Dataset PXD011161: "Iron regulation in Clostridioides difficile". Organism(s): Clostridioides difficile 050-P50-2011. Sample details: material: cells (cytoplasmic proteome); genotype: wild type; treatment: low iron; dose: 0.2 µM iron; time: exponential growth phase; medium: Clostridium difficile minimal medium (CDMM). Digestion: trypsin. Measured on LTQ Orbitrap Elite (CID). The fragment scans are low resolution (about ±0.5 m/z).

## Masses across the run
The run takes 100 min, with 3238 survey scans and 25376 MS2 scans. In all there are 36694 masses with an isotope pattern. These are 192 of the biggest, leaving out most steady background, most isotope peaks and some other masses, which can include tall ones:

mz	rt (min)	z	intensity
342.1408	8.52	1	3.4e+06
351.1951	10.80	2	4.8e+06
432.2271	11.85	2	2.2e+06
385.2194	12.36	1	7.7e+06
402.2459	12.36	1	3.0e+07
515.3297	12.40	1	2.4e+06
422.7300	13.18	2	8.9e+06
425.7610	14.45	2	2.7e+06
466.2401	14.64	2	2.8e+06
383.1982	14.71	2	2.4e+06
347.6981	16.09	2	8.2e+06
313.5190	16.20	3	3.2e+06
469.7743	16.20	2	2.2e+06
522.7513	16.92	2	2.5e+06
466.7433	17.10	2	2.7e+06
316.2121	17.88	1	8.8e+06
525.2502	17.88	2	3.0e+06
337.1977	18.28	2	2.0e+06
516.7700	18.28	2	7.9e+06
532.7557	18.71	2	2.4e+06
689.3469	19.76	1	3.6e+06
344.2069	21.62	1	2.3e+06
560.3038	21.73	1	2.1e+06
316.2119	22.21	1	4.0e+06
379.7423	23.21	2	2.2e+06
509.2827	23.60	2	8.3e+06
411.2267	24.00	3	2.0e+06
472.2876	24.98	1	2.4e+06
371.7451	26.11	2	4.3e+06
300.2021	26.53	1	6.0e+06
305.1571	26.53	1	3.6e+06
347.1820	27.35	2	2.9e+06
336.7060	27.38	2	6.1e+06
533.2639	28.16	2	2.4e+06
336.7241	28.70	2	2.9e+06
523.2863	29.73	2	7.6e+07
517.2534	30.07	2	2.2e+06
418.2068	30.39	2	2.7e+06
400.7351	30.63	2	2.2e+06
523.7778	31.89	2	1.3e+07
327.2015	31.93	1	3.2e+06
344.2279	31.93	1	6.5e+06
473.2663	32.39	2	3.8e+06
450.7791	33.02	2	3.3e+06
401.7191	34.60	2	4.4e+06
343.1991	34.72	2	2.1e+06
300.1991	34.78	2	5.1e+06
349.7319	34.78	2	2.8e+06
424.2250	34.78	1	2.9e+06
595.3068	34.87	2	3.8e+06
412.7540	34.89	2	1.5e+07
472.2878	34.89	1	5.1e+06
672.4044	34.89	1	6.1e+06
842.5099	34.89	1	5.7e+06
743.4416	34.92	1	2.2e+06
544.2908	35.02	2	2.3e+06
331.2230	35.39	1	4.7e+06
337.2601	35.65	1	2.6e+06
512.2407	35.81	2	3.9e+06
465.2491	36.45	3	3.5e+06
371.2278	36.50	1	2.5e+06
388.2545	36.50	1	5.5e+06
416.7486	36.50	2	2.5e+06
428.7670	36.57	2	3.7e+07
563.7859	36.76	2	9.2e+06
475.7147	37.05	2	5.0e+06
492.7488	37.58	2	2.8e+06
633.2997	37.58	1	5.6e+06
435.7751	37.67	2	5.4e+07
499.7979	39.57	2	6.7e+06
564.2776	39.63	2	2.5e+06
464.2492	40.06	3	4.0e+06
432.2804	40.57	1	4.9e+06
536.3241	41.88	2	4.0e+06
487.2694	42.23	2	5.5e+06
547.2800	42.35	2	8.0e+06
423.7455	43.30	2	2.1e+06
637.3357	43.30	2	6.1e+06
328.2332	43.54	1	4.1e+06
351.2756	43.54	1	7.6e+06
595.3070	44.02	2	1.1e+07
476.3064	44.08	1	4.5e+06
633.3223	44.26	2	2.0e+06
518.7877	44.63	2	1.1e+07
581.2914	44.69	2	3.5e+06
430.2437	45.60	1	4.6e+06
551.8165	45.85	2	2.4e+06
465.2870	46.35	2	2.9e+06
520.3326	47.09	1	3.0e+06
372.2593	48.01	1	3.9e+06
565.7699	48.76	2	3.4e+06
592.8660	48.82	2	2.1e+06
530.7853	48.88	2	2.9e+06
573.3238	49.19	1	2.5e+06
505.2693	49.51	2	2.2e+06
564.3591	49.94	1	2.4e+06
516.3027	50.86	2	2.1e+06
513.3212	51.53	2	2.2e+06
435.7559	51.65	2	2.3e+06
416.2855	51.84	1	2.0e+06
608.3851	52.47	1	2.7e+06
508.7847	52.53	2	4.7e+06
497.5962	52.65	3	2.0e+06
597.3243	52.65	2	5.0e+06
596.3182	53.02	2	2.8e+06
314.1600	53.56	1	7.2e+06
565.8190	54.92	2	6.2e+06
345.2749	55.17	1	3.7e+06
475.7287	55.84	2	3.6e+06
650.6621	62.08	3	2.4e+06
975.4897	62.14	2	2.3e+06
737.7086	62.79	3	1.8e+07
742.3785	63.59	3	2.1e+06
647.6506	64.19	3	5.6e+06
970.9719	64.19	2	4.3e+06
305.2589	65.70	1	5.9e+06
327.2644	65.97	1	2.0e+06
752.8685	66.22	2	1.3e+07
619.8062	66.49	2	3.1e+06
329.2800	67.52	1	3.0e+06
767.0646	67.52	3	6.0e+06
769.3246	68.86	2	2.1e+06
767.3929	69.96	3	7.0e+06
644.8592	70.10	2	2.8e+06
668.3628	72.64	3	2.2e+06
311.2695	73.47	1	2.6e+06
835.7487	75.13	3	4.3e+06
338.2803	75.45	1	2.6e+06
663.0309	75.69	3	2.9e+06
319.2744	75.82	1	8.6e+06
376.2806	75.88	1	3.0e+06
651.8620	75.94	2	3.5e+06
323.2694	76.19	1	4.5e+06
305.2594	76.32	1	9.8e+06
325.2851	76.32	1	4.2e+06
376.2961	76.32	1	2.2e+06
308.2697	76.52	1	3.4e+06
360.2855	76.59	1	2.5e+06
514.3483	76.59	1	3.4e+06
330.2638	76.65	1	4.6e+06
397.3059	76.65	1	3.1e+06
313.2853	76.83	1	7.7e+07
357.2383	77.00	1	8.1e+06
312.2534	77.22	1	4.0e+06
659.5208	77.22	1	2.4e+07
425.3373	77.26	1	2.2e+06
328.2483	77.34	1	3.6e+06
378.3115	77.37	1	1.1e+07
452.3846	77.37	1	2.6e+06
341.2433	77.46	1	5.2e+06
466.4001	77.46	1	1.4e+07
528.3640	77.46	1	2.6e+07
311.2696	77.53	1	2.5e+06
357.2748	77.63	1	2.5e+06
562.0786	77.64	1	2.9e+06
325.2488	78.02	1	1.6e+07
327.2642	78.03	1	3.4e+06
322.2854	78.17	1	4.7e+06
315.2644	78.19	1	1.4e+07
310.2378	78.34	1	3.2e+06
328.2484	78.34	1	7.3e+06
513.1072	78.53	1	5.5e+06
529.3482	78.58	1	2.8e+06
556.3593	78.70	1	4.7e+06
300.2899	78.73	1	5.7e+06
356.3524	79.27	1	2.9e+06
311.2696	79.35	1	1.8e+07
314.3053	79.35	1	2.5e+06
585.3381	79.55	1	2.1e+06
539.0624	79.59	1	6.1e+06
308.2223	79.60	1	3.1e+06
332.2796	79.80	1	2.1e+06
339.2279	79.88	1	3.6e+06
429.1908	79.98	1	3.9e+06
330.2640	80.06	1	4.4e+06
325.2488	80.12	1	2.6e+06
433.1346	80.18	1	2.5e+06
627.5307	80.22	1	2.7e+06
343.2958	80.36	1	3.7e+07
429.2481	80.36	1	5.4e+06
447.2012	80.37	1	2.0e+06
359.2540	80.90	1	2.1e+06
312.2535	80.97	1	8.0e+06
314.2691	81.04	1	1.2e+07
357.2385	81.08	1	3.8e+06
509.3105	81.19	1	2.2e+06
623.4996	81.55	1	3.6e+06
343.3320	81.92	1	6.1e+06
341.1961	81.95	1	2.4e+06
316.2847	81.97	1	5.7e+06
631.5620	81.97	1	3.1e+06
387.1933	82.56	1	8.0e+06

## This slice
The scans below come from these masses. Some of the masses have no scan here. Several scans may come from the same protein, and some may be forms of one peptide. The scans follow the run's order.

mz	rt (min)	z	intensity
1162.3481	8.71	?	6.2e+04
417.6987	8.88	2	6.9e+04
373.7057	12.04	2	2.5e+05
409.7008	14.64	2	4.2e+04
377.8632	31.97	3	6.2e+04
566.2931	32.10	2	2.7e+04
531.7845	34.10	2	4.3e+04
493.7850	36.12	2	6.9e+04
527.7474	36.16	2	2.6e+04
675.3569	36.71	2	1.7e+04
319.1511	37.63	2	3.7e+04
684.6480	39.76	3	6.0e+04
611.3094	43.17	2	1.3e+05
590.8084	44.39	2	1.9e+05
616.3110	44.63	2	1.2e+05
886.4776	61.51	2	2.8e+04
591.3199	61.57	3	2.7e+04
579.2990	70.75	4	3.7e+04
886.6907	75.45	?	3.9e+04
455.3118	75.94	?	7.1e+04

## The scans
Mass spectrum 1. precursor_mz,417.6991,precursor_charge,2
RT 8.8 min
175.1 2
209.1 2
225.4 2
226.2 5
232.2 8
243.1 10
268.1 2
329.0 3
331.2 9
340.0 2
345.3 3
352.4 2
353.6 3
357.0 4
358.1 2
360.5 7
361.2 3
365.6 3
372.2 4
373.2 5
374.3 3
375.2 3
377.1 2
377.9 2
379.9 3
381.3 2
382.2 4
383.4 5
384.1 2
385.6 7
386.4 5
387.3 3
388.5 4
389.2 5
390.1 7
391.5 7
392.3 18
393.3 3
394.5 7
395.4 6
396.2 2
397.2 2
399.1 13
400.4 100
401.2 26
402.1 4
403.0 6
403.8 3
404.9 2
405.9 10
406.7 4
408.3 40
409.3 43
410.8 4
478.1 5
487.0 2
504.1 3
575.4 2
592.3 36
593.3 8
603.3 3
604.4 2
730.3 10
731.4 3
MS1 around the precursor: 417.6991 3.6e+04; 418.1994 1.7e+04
Possible sequences:
1. NQNM(ox)VGR | confident
Ion assignments: 175.1 y1, 232.2 y2, 331.2 y3, 478.1 y4, 592.3 y5, 243.1 b2, 357.0 b3, 504.1 b4, 603.3 b5, 226.2 b2-NH3, 408.3 precursor-H2O++, 593.3 y5 13C

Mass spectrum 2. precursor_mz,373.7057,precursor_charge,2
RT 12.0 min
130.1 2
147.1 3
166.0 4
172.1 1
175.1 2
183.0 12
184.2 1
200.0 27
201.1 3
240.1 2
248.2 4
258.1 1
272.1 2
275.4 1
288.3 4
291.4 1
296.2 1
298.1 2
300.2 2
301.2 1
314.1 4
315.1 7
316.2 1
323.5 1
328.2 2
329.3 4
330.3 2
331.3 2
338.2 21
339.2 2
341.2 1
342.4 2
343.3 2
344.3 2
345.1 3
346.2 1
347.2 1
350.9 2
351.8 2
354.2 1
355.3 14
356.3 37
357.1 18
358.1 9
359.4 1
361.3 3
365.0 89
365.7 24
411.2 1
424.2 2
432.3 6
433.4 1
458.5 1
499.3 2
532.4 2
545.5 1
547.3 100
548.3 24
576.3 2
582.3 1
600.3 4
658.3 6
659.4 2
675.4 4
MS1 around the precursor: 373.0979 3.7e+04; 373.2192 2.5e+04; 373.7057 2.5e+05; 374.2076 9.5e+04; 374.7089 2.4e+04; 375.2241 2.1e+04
Possible sequences:
1. AQDALTK | confident
Ion assignments: 147.1 y1, 248.2 y2, 361.3 y3, 432.3 y4, 547.3 y5, 675.4 y6, 338.2 y6++, 200.0 b2, 315.1 b3, 499.3 b5, 600.3 b6, 343.3 y3-H2O, 344.3 y3-NH3, 658.3 y6-NH3, 183.0 b2-NH3, 365.0 precursor-H2O++, 433.4 y4 13C, 548.3 y5 13C, 659.4 y6-NH3 13C

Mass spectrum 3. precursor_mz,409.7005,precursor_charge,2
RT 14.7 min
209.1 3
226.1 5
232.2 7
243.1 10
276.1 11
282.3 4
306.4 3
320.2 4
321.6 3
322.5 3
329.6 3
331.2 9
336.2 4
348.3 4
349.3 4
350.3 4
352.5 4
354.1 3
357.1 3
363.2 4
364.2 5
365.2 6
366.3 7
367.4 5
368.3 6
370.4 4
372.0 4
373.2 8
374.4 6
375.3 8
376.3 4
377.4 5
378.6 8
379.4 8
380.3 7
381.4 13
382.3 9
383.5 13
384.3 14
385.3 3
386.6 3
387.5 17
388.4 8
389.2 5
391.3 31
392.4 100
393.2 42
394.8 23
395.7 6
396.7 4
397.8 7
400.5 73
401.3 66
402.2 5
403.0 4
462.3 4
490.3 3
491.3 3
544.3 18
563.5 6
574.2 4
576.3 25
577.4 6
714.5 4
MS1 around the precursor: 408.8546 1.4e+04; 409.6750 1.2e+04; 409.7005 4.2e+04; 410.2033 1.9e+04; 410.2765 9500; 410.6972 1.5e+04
Compared with scan 1, this peptide measures about 16.00 Da lighter. Shared peaks include that scan's b2, b3, y2 and y3. Shifted by that mass: scan 1's y4 to 462.3, y5 to 576.3.
Possible sequences:
1. NQNMVGR | probable
Ion assignments: 232.2 y2, 331.2 y3, 462.3 y4, 576.3 y5, 243.1 b2, 357.1 b3, 226.1 b2-NH3, 400.5 precursor-H2O++, 577.4 y5 13C

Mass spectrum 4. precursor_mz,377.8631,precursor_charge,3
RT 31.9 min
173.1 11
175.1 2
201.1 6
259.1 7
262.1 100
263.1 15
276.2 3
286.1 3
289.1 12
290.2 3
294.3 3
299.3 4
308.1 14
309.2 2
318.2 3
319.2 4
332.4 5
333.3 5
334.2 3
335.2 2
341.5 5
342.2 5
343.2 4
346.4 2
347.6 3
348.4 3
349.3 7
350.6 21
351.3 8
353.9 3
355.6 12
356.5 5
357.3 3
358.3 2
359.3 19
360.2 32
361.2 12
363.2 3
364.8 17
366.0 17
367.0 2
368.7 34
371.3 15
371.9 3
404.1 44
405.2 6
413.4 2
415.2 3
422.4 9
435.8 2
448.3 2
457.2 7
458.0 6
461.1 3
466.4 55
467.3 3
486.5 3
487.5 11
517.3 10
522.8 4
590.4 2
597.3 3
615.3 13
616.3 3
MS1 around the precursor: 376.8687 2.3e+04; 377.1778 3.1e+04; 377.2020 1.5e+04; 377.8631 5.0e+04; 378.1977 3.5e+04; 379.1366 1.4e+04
Possible sequences:
1. SLREELDNR | confident
Ion assignments: 175.1 y1, 289.1 y2, 404.1 y3, 517.3 y4, 466.4 y7++, 201.1 b2, 615.3 b5, 308.1 b5++, 364.8 b6++, 422.4 b7++, 173.1 a2, 405.2 y3 13C, 616.3 b5 13C

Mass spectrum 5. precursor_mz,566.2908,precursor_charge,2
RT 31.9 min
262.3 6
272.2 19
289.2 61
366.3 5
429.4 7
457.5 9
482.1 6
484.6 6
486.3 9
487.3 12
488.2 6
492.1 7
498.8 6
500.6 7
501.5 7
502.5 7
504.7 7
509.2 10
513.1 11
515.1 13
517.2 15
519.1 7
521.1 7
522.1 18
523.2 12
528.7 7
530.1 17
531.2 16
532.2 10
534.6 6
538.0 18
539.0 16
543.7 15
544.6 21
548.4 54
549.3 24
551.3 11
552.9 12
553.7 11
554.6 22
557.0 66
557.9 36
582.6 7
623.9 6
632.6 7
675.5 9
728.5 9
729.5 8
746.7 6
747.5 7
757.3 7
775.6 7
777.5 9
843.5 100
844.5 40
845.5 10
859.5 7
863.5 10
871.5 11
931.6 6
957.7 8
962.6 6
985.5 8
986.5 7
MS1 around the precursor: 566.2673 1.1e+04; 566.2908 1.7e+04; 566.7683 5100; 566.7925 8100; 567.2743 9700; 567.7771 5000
Possible sequences:
1. SLREELDNR | confident
Ion assignments: 289.2 y2, 517.2 y4, 775.6 y6, 931.6 y7, 486.3 b4, 728.5 b6, 843.5 b7, 957.7 b8, 272.2 y2-NH3, 757.3 y6-H2O, 557.0 precursor-H2O++, 844.5 b7 13C

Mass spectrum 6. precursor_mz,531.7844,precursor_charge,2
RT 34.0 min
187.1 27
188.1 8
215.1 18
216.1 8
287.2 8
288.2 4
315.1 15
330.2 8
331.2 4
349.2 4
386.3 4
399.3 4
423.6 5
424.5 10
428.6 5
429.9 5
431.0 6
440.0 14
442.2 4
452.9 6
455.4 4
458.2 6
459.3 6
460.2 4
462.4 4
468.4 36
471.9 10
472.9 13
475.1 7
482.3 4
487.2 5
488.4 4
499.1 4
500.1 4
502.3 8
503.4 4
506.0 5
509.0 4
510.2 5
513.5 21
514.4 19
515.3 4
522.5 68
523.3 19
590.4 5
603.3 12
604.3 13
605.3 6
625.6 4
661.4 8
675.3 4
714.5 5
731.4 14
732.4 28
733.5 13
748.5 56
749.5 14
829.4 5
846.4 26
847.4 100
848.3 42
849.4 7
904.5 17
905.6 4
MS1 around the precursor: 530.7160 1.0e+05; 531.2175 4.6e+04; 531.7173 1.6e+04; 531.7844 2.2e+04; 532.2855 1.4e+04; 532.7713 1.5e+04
Possible sequences:
1. SAGVSAQLMAK | confident
Ion assignments: 349.2 y3, 462.4 y4, 590.4 y5, 661.4 y6, 748.5 y7, 847.4 y8, 424.5 y8++, 904.5 y9, 315.1 b4, 714.5 b8, 731.4 y7-NH3, 829.4 y8-H2O, 287.2 a4, 522.5 precursor-H2O++, 749.5 y7 13C, 848.3 y8 13C, 905.6 y9 13C

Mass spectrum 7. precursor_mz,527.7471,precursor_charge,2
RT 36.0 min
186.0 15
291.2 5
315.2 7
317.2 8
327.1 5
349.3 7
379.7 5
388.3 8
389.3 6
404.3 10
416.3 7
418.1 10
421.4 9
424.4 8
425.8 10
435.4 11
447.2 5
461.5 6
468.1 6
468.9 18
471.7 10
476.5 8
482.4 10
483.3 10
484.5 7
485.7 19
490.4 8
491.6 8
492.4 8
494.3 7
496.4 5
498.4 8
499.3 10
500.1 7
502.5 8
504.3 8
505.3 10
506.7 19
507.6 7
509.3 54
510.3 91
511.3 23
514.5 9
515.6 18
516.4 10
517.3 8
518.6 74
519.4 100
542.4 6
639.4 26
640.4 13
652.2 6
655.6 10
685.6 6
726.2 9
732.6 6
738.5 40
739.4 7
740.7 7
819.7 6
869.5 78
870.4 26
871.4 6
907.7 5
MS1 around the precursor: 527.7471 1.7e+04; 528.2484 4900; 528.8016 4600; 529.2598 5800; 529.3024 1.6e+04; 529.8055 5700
Possible sequences:
1. GQMVESFEK | probable
Ion assignments: 510.3 y4, 639.4 y5, 738.5 y6, 869.5 y7, 435.4 y7++, 499.3 y8++, 186.0 b2, 317.2 b3, 416.3 b4, 388.3 a4, 518.6 precursor-H2O++, 511.3 y4 13C, 640.4 y5 13C, 739.4 y6 13C, 870.4 y7 13C

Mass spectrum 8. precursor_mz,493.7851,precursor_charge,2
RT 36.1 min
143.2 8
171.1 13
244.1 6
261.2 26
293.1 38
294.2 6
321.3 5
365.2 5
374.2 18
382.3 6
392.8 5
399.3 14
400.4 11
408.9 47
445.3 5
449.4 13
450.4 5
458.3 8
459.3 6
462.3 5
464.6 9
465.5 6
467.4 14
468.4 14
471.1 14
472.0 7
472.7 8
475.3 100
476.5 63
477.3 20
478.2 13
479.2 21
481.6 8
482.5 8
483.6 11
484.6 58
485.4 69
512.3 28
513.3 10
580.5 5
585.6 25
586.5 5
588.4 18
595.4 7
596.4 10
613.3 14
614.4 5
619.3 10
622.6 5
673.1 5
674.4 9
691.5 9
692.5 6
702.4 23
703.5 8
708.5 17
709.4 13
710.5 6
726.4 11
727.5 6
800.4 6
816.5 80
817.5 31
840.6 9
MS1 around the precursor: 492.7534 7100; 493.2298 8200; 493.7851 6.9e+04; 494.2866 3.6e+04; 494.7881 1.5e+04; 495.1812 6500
Possible sequences:
1. GINNLTINK | confident
Ion assignments: 261.2 y2, 374.2 y3, 475.3 y4, 588.4 y5, 702.4 y6, 816.5 y7, 408.9 y7++, 171.1 b2, 399.3 b4, 512.3 b5, 613.3 b6, 726.4 b7, 840.6 b8, 244.1 y2-NH3, 458.3 y4-NH3, 382.3 b4-NH3, 595.4 b6-H2O, 596.4 b6-NH3, 708.5 b7-H2O, 143.2 a2, 484.6 precursor-H2O++, 513.3 b5 13C, 614.4 b6 13C, 703.5 y6 13C, 727.5 b7 13C, 817.5 y7 13C

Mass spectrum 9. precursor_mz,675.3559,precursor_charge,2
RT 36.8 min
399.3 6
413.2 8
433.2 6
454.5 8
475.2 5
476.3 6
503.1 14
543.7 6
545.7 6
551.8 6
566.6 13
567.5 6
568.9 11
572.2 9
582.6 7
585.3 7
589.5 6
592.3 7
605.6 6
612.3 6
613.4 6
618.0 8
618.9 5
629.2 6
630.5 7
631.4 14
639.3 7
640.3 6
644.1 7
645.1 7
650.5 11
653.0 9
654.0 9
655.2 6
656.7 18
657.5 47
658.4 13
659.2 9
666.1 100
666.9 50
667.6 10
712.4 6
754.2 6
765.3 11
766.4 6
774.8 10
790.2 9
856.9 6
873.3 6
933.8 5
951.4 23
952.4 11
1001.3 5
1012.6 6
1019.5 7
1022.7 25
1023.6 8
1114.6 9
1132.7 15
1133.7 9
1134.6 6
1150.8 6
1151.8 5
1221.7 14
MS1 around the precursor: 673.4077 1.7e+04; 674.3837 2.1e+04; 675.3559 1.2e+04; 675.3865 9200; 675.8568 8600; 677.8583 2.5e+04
Possible sequences:
1. KAQAGEDFATLAK | confident
Ion assignments: 650.5 y6, 765.3 y7, 951.4 y9, 476.3 y9++, 1022.7 y10, 1150.8 y11, 1221.7 y12, 399.3 b4, 585.3 b6, 1019.5 b10, 1132.7 b11, 1114.6 b11-H2O, 503.1 y5 or y10-H2O++, 666.1 precursor-H2O++, 766.4 y7 13C, 952.4 y9 13C, 1023.6 y10 13C, 1133.7 b11 13C, 1151.8 y11 13C

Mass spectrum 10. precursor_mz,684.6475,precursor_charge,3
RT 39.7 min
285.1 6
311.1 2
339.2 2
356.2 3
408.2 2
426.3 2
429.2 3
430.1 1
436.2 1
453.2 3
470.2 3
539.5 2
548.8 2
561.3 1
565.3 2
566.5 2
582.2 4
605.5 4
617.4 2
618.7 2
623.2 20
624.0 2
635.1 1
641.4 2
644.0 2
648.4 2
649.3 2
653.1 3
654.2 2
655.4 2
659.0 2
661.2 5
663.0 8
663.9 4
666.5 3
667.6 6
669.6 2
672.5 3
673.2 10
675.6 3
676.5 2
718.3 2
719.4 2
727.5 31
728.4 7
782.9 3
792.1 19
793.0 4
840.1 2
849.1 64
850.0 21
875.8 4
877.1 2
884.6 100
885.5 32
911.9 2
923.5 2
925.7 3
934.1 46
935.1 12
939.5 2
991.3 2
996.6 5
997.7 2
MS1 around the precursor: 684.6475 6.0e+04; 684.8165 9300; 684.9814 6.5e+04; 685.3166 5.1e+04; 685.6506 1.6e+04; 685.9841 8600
Possible sequences:
1. ANVANEEDINFESSNKDR | confident
Ion assignments: 548.8 y9++, 605.5 y10++, 663.0 y11++, 727.5 y12++, 792.1 y13++, 849.1 y14++, 884.6 y15++, 934.1 y16++, 623.2 y16+++, 285.1 b3, 356.2 b4, 470.2 b5, 453.2 b5-NH3, 582.2 b6-NH3

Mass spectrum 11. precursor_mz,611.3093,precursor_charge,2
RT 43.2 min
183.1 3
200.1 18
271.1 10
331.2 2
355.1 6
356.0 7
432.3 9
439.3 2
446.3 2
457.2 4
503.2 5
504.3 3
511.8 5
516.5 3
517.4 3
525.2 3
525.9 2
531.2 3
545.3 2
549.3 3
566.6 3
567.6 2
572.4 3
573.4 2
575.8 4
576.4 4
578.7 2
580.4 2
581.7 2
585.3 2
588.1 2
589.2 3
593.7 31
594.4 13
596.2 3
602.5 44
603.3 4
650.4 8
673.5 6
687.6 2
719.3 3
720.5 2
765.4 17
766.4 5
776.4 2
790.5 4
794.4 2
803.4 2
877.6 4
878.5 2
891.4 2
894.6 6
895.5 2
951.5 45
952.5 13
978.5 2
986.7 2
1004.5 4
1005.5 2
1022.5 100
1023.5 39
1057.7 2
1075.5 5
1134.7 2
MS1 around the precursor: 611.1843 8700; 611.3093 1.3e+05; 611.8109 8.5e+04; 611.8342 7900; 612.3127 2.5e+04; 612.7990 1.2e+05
Against scan 9, this peptide measures about 128.09 Da lighter. Recurring here: that scan's y6, y7, y9 and y10. Moved by the same mass: that scan's b4 to 271.1 (b3 here), b6 to 457.2 (b5 here), b10 to 891.4 (b9 here).
Possible sequences:
1. AQAGEDFATLAK | confident
Ion assignments: 331.2 y3, 432.3 y4, 650.4 y6, 765.4 y7, 894.6 y8, 951.5 y9, 1022.5 y10, 511.8 y10++, 575.8 y11++, 200.1 b2, 271.1 b3, 457.2 b5, 572.4 b6, 719.3 b7, 891.4 b9, 1075.5 b11, 183.1 b2-NH3, 602.5 precursor-H2O++, 766.4 y7 13C, 895.5 y8 13C, 952.5 y9 13C, 1023.5 y10 13C

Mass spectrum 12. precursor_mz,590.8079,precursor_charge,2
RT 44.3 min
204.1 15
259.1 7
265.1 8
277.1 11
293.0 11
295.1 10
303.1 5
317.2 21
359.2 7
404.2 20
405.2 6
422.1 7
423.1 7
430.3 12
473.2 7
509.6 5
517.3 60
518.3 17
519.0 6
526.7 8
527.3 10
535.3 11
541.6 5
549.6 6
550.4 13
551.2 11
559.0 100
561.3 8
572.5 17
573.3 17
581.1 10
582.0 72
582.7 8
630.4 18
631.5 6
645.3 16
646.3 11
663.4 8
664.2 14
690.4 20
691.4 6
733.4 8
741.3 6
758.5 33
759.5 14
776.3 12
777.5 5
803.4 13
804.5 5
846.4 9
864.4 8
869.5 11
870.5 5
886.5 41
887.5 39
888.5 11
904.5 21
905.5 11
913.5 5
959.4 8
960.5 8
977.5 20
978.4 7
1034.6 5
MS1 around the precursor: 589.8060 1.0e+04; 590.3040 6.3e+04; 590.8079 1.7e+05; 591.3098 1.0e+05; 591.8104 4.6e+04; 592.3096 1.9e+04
Possible sequences:
1. M(ox)M(ox)QQLSLLGK | confident
Ion assignments: 204.1 y2, 317.2 y3, 430.3 y4, 517.3 y5, 259.1 y5++, 630.4 y6, 758.5 y7, 886.5 y8, 295.1 b2, 423.1 b3, 551.2 b4, 664.2 b5, 864.4 b7, 977.5 b8, 1034.6 b9, 869.5 y8-NH3, 277.1 b2-H2O, 733.4 b6-H2O, 846.4 b7-H2O, 959.4 b8-H2O, 582.0 precursor-H2O++, 518.3 y5 13C, 631.5 y6 13C, 759.5 y7 13C, 870.5 y8-NH3 13C, 978.4 b8 13C

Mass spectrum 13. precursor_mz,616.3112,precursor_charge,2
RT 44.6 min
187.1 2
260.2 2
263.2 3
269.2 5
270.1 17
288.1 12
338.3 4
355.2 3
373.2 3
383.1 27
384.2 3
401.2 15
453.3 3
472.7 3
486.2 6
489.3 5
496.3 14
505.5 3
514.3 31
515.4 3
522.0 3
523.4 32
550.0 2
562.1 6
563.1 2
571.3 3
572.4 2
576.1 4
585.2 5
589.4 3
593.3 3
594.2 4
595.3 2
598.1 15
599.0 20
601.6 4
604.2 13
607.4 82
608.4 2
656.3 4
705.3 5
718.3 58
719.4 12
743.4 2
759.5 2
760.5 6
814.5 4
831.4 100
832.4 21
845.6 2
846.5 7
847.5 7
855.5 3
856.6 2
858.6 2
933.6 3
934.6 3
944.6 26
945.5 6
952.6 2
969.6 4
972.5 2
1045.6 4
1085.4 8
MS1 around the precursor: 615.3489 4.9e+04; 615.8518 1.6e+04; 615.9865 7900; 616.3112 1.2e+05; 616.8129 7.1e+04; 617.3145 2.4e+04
Possible sequences:
1. DATILNDDNIK | confident
Ion assignments: 489.3 y4, 604.2 y5, 718.3 y6, 831.4 y7, 944.6 y8, 1045.6 y9, 523.4 y9++, 187.1 b2, 288.1 b3, 401.2 b4, 514.3 b5, 743.4 b7, 972.5 b9, 1085.4 b10, 270.1 b3-H2O, 383.1 b4-H2O, 496.3 b5-H2O, 373.2 a4, 607.4 precursor-H2O++, 515.4 b5 13C, 719.4 y6 13C, 832.4 y7 13C, 945.5 y8 13C

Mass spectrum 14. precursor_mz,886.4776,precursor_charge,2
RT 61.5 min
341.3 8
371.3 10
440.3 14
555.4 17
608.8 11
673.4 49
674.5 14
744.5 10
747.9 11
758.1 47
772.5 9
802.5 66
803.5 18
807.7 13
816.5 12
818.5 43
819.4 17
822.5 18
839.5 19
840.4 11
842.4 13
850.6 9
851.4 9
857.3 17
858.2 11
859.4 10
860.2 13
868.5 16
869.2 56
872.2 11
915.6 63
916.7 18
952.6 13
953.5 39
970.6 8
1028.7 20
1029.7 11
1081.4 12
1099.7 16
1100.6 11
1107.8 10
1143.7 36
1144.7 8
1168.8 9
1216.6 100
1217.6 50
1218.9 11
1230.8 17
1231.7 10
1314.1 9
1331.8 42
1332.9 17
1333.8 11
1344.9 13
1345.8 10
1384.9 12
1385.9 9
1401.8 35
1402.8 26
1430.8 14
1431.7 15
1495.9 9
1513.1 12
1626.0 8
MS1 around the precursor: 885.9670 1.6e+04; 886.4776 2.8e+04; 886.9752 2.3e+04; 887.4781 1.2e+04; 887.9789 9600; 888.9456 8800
Possible sequences:
1. ASVLGNSDIIEN(deam)GQLIK | probable
2. ASVLGNSDIIENGQ(deam)LIK | unlikely
Same sequence; the site is what is uncertain.
Ion assignments (first sequence): 673.4 y6, 802.5 y7, 915.6 y8, 1028.7 y9, 1143.7 y10, 1230.8 y11, 1344.9 y12, 1401.8 y13, 758.1 y14++, 807.7 y15++, 371.3 b4, 744.5 b8, 970.6 b10, 1099.7 b11, 1626.0 b16, 839.5 b9-H2O, 952.6 b10-H2O, 674.5 y6 13C, 803.5 y7 13C, 916.7 y8 13C, 1029.7 y9 13C, 1100.6 b11 13C, 1144.7 y10 13C, 1231.7 y11 13C, 1345.8 y12 13C, 1402.8 y13 13C

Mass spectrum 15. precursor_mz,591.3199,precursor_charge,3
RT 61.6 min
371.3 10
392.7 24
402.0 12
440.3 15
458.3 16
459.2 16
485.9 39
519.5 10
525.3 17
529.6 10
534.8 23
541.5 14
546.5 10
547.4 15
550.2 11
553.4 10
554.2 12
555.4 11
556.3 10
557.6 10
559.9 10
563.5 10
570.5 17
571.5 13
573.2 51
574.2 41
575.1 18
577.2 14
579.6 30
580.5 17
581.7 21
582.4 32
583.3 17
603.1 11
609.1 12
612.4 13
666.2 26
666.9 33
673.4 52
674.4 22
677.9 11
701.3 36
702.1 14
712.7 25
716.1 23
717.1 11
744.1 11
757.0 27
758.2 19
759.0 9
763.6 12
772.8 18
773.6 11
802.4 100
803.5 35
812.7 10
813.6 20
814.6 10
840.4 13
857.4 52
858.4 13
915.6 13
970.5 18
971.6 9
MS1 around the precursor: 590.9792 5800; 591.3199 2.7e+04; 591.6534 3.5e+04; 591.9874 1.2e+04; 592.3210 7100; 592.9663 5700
Same neutral mass as scan 14, at another charge and at about the same time. Recurring here: that scan's b4, b10, y6, y7 and y8.
Possible sequences:
1. ASVLGNSDIIEN(deam)GQLIK | probable
Ion assignments: 673.4 y6, 802.4 y7, 915.6 y8, 458.3 y8++, 701.3 y13++, 371.3 b4, 857.4 b9, 970.5 b10, 485.9 b10++, 757.0 b15++, 813.6 b16++, 525.3 b6-NH3, 674.4 y6 13C, 803.5 y7 13C, 858.4 b9 13C, 971.6 b10 13C

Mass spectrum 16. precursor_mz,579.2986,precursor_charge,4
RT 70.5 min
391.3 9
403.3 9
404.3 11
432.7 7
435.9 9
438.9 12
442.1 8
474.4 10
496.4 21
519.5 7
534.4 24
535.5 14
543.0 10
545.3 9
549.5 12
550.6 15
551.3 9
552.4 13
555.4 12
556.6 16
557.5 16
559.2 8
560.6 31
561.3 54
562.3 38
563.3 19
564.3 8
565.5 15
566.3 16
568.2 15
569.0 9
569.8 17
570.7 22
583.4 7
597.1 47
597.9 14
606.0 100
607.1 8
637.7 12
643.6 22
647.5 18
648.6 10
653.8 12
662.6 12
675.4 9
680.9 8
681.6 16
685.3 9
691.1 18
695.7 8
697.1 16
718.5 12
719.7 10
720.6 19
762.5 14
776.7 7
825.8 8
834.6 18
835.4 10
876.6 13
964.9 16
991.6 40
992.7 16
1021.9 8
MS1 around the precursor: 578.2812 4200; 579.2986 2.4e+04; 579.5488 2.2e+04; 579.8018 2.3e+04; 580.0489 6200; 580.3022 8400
Possible sequences: none found

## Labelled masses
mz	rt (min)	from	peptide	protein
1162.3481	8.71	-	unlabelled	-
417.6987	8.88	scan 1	NQNM(ox)VGR	CD00300 protein (W0UT76)
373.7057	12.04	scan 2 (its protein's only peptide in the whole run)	AQDALTK	Zinc transporter ZupT (A0AAX3GZU7) (rests on one peptide)
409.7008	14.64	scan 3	NQNMVGR	CD00300 protein (W0UT76)
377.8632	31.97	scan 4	SLREELDNR	CD00300 protein (W0UT76)
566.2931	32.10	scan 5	SLREELDNR	CD00300 protein (W0UT76)
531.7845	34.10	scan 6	SAGVSAQLMAK	rplB
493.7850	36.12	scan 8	GINNLTINK	CD00300 protein (W0UT76)
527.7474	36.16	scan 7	GQMVESFEK	prsA
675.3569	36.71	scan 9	KAQAGEDFATLAK	prsA
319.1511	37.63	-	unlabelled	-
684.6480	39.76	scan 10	ANVANEEDINFESSNKDR	CD00300 protein (W0UT76)
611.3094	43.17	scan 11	AQAGEDFATLAK	prsA
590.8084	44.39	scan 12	M(ox)M(ox)QQLSLLGK	PTS system, IIabc component (A0A069AKD8)
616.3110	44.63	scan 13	DATILNDDNIK	PTS system, IIabc component (A0A069AKD8)
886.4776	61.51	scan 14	ASVLGNSDIIEN(deam)GQLIK (site uncertain)	CD00300 protein (W0UT76)
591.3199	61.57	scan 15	ASVLGNSDIIEN(deam)GQLIK	CD00300 protein (W0UT76)
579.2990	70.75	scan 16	unlabelled	-
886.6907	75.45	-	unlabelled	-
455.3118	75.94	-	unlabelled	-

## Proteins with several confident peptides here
- Scans 1, 3, 4, 5, 8, 10, 14 and 15: 5 peptides of CD00300 protein (CD00300, W0UT76). These scans cover residues 52-60, 89-106, 120-128, 157-173 and 338-344 of its 725 residues.
- Scans 7, 9 and 11: 3 peptides of peptidylprolyl isomerase (prsA, A0A069ATU8). These scans cover residues 265-277 and 297-305 of its 380 residues.
- Scans 12 and 13: 2 peptides of PTS system, IIabc component (BN1095_650002, A0A069AKD8). These scans cover residues 8-17 and 429-439 of its 482 residues.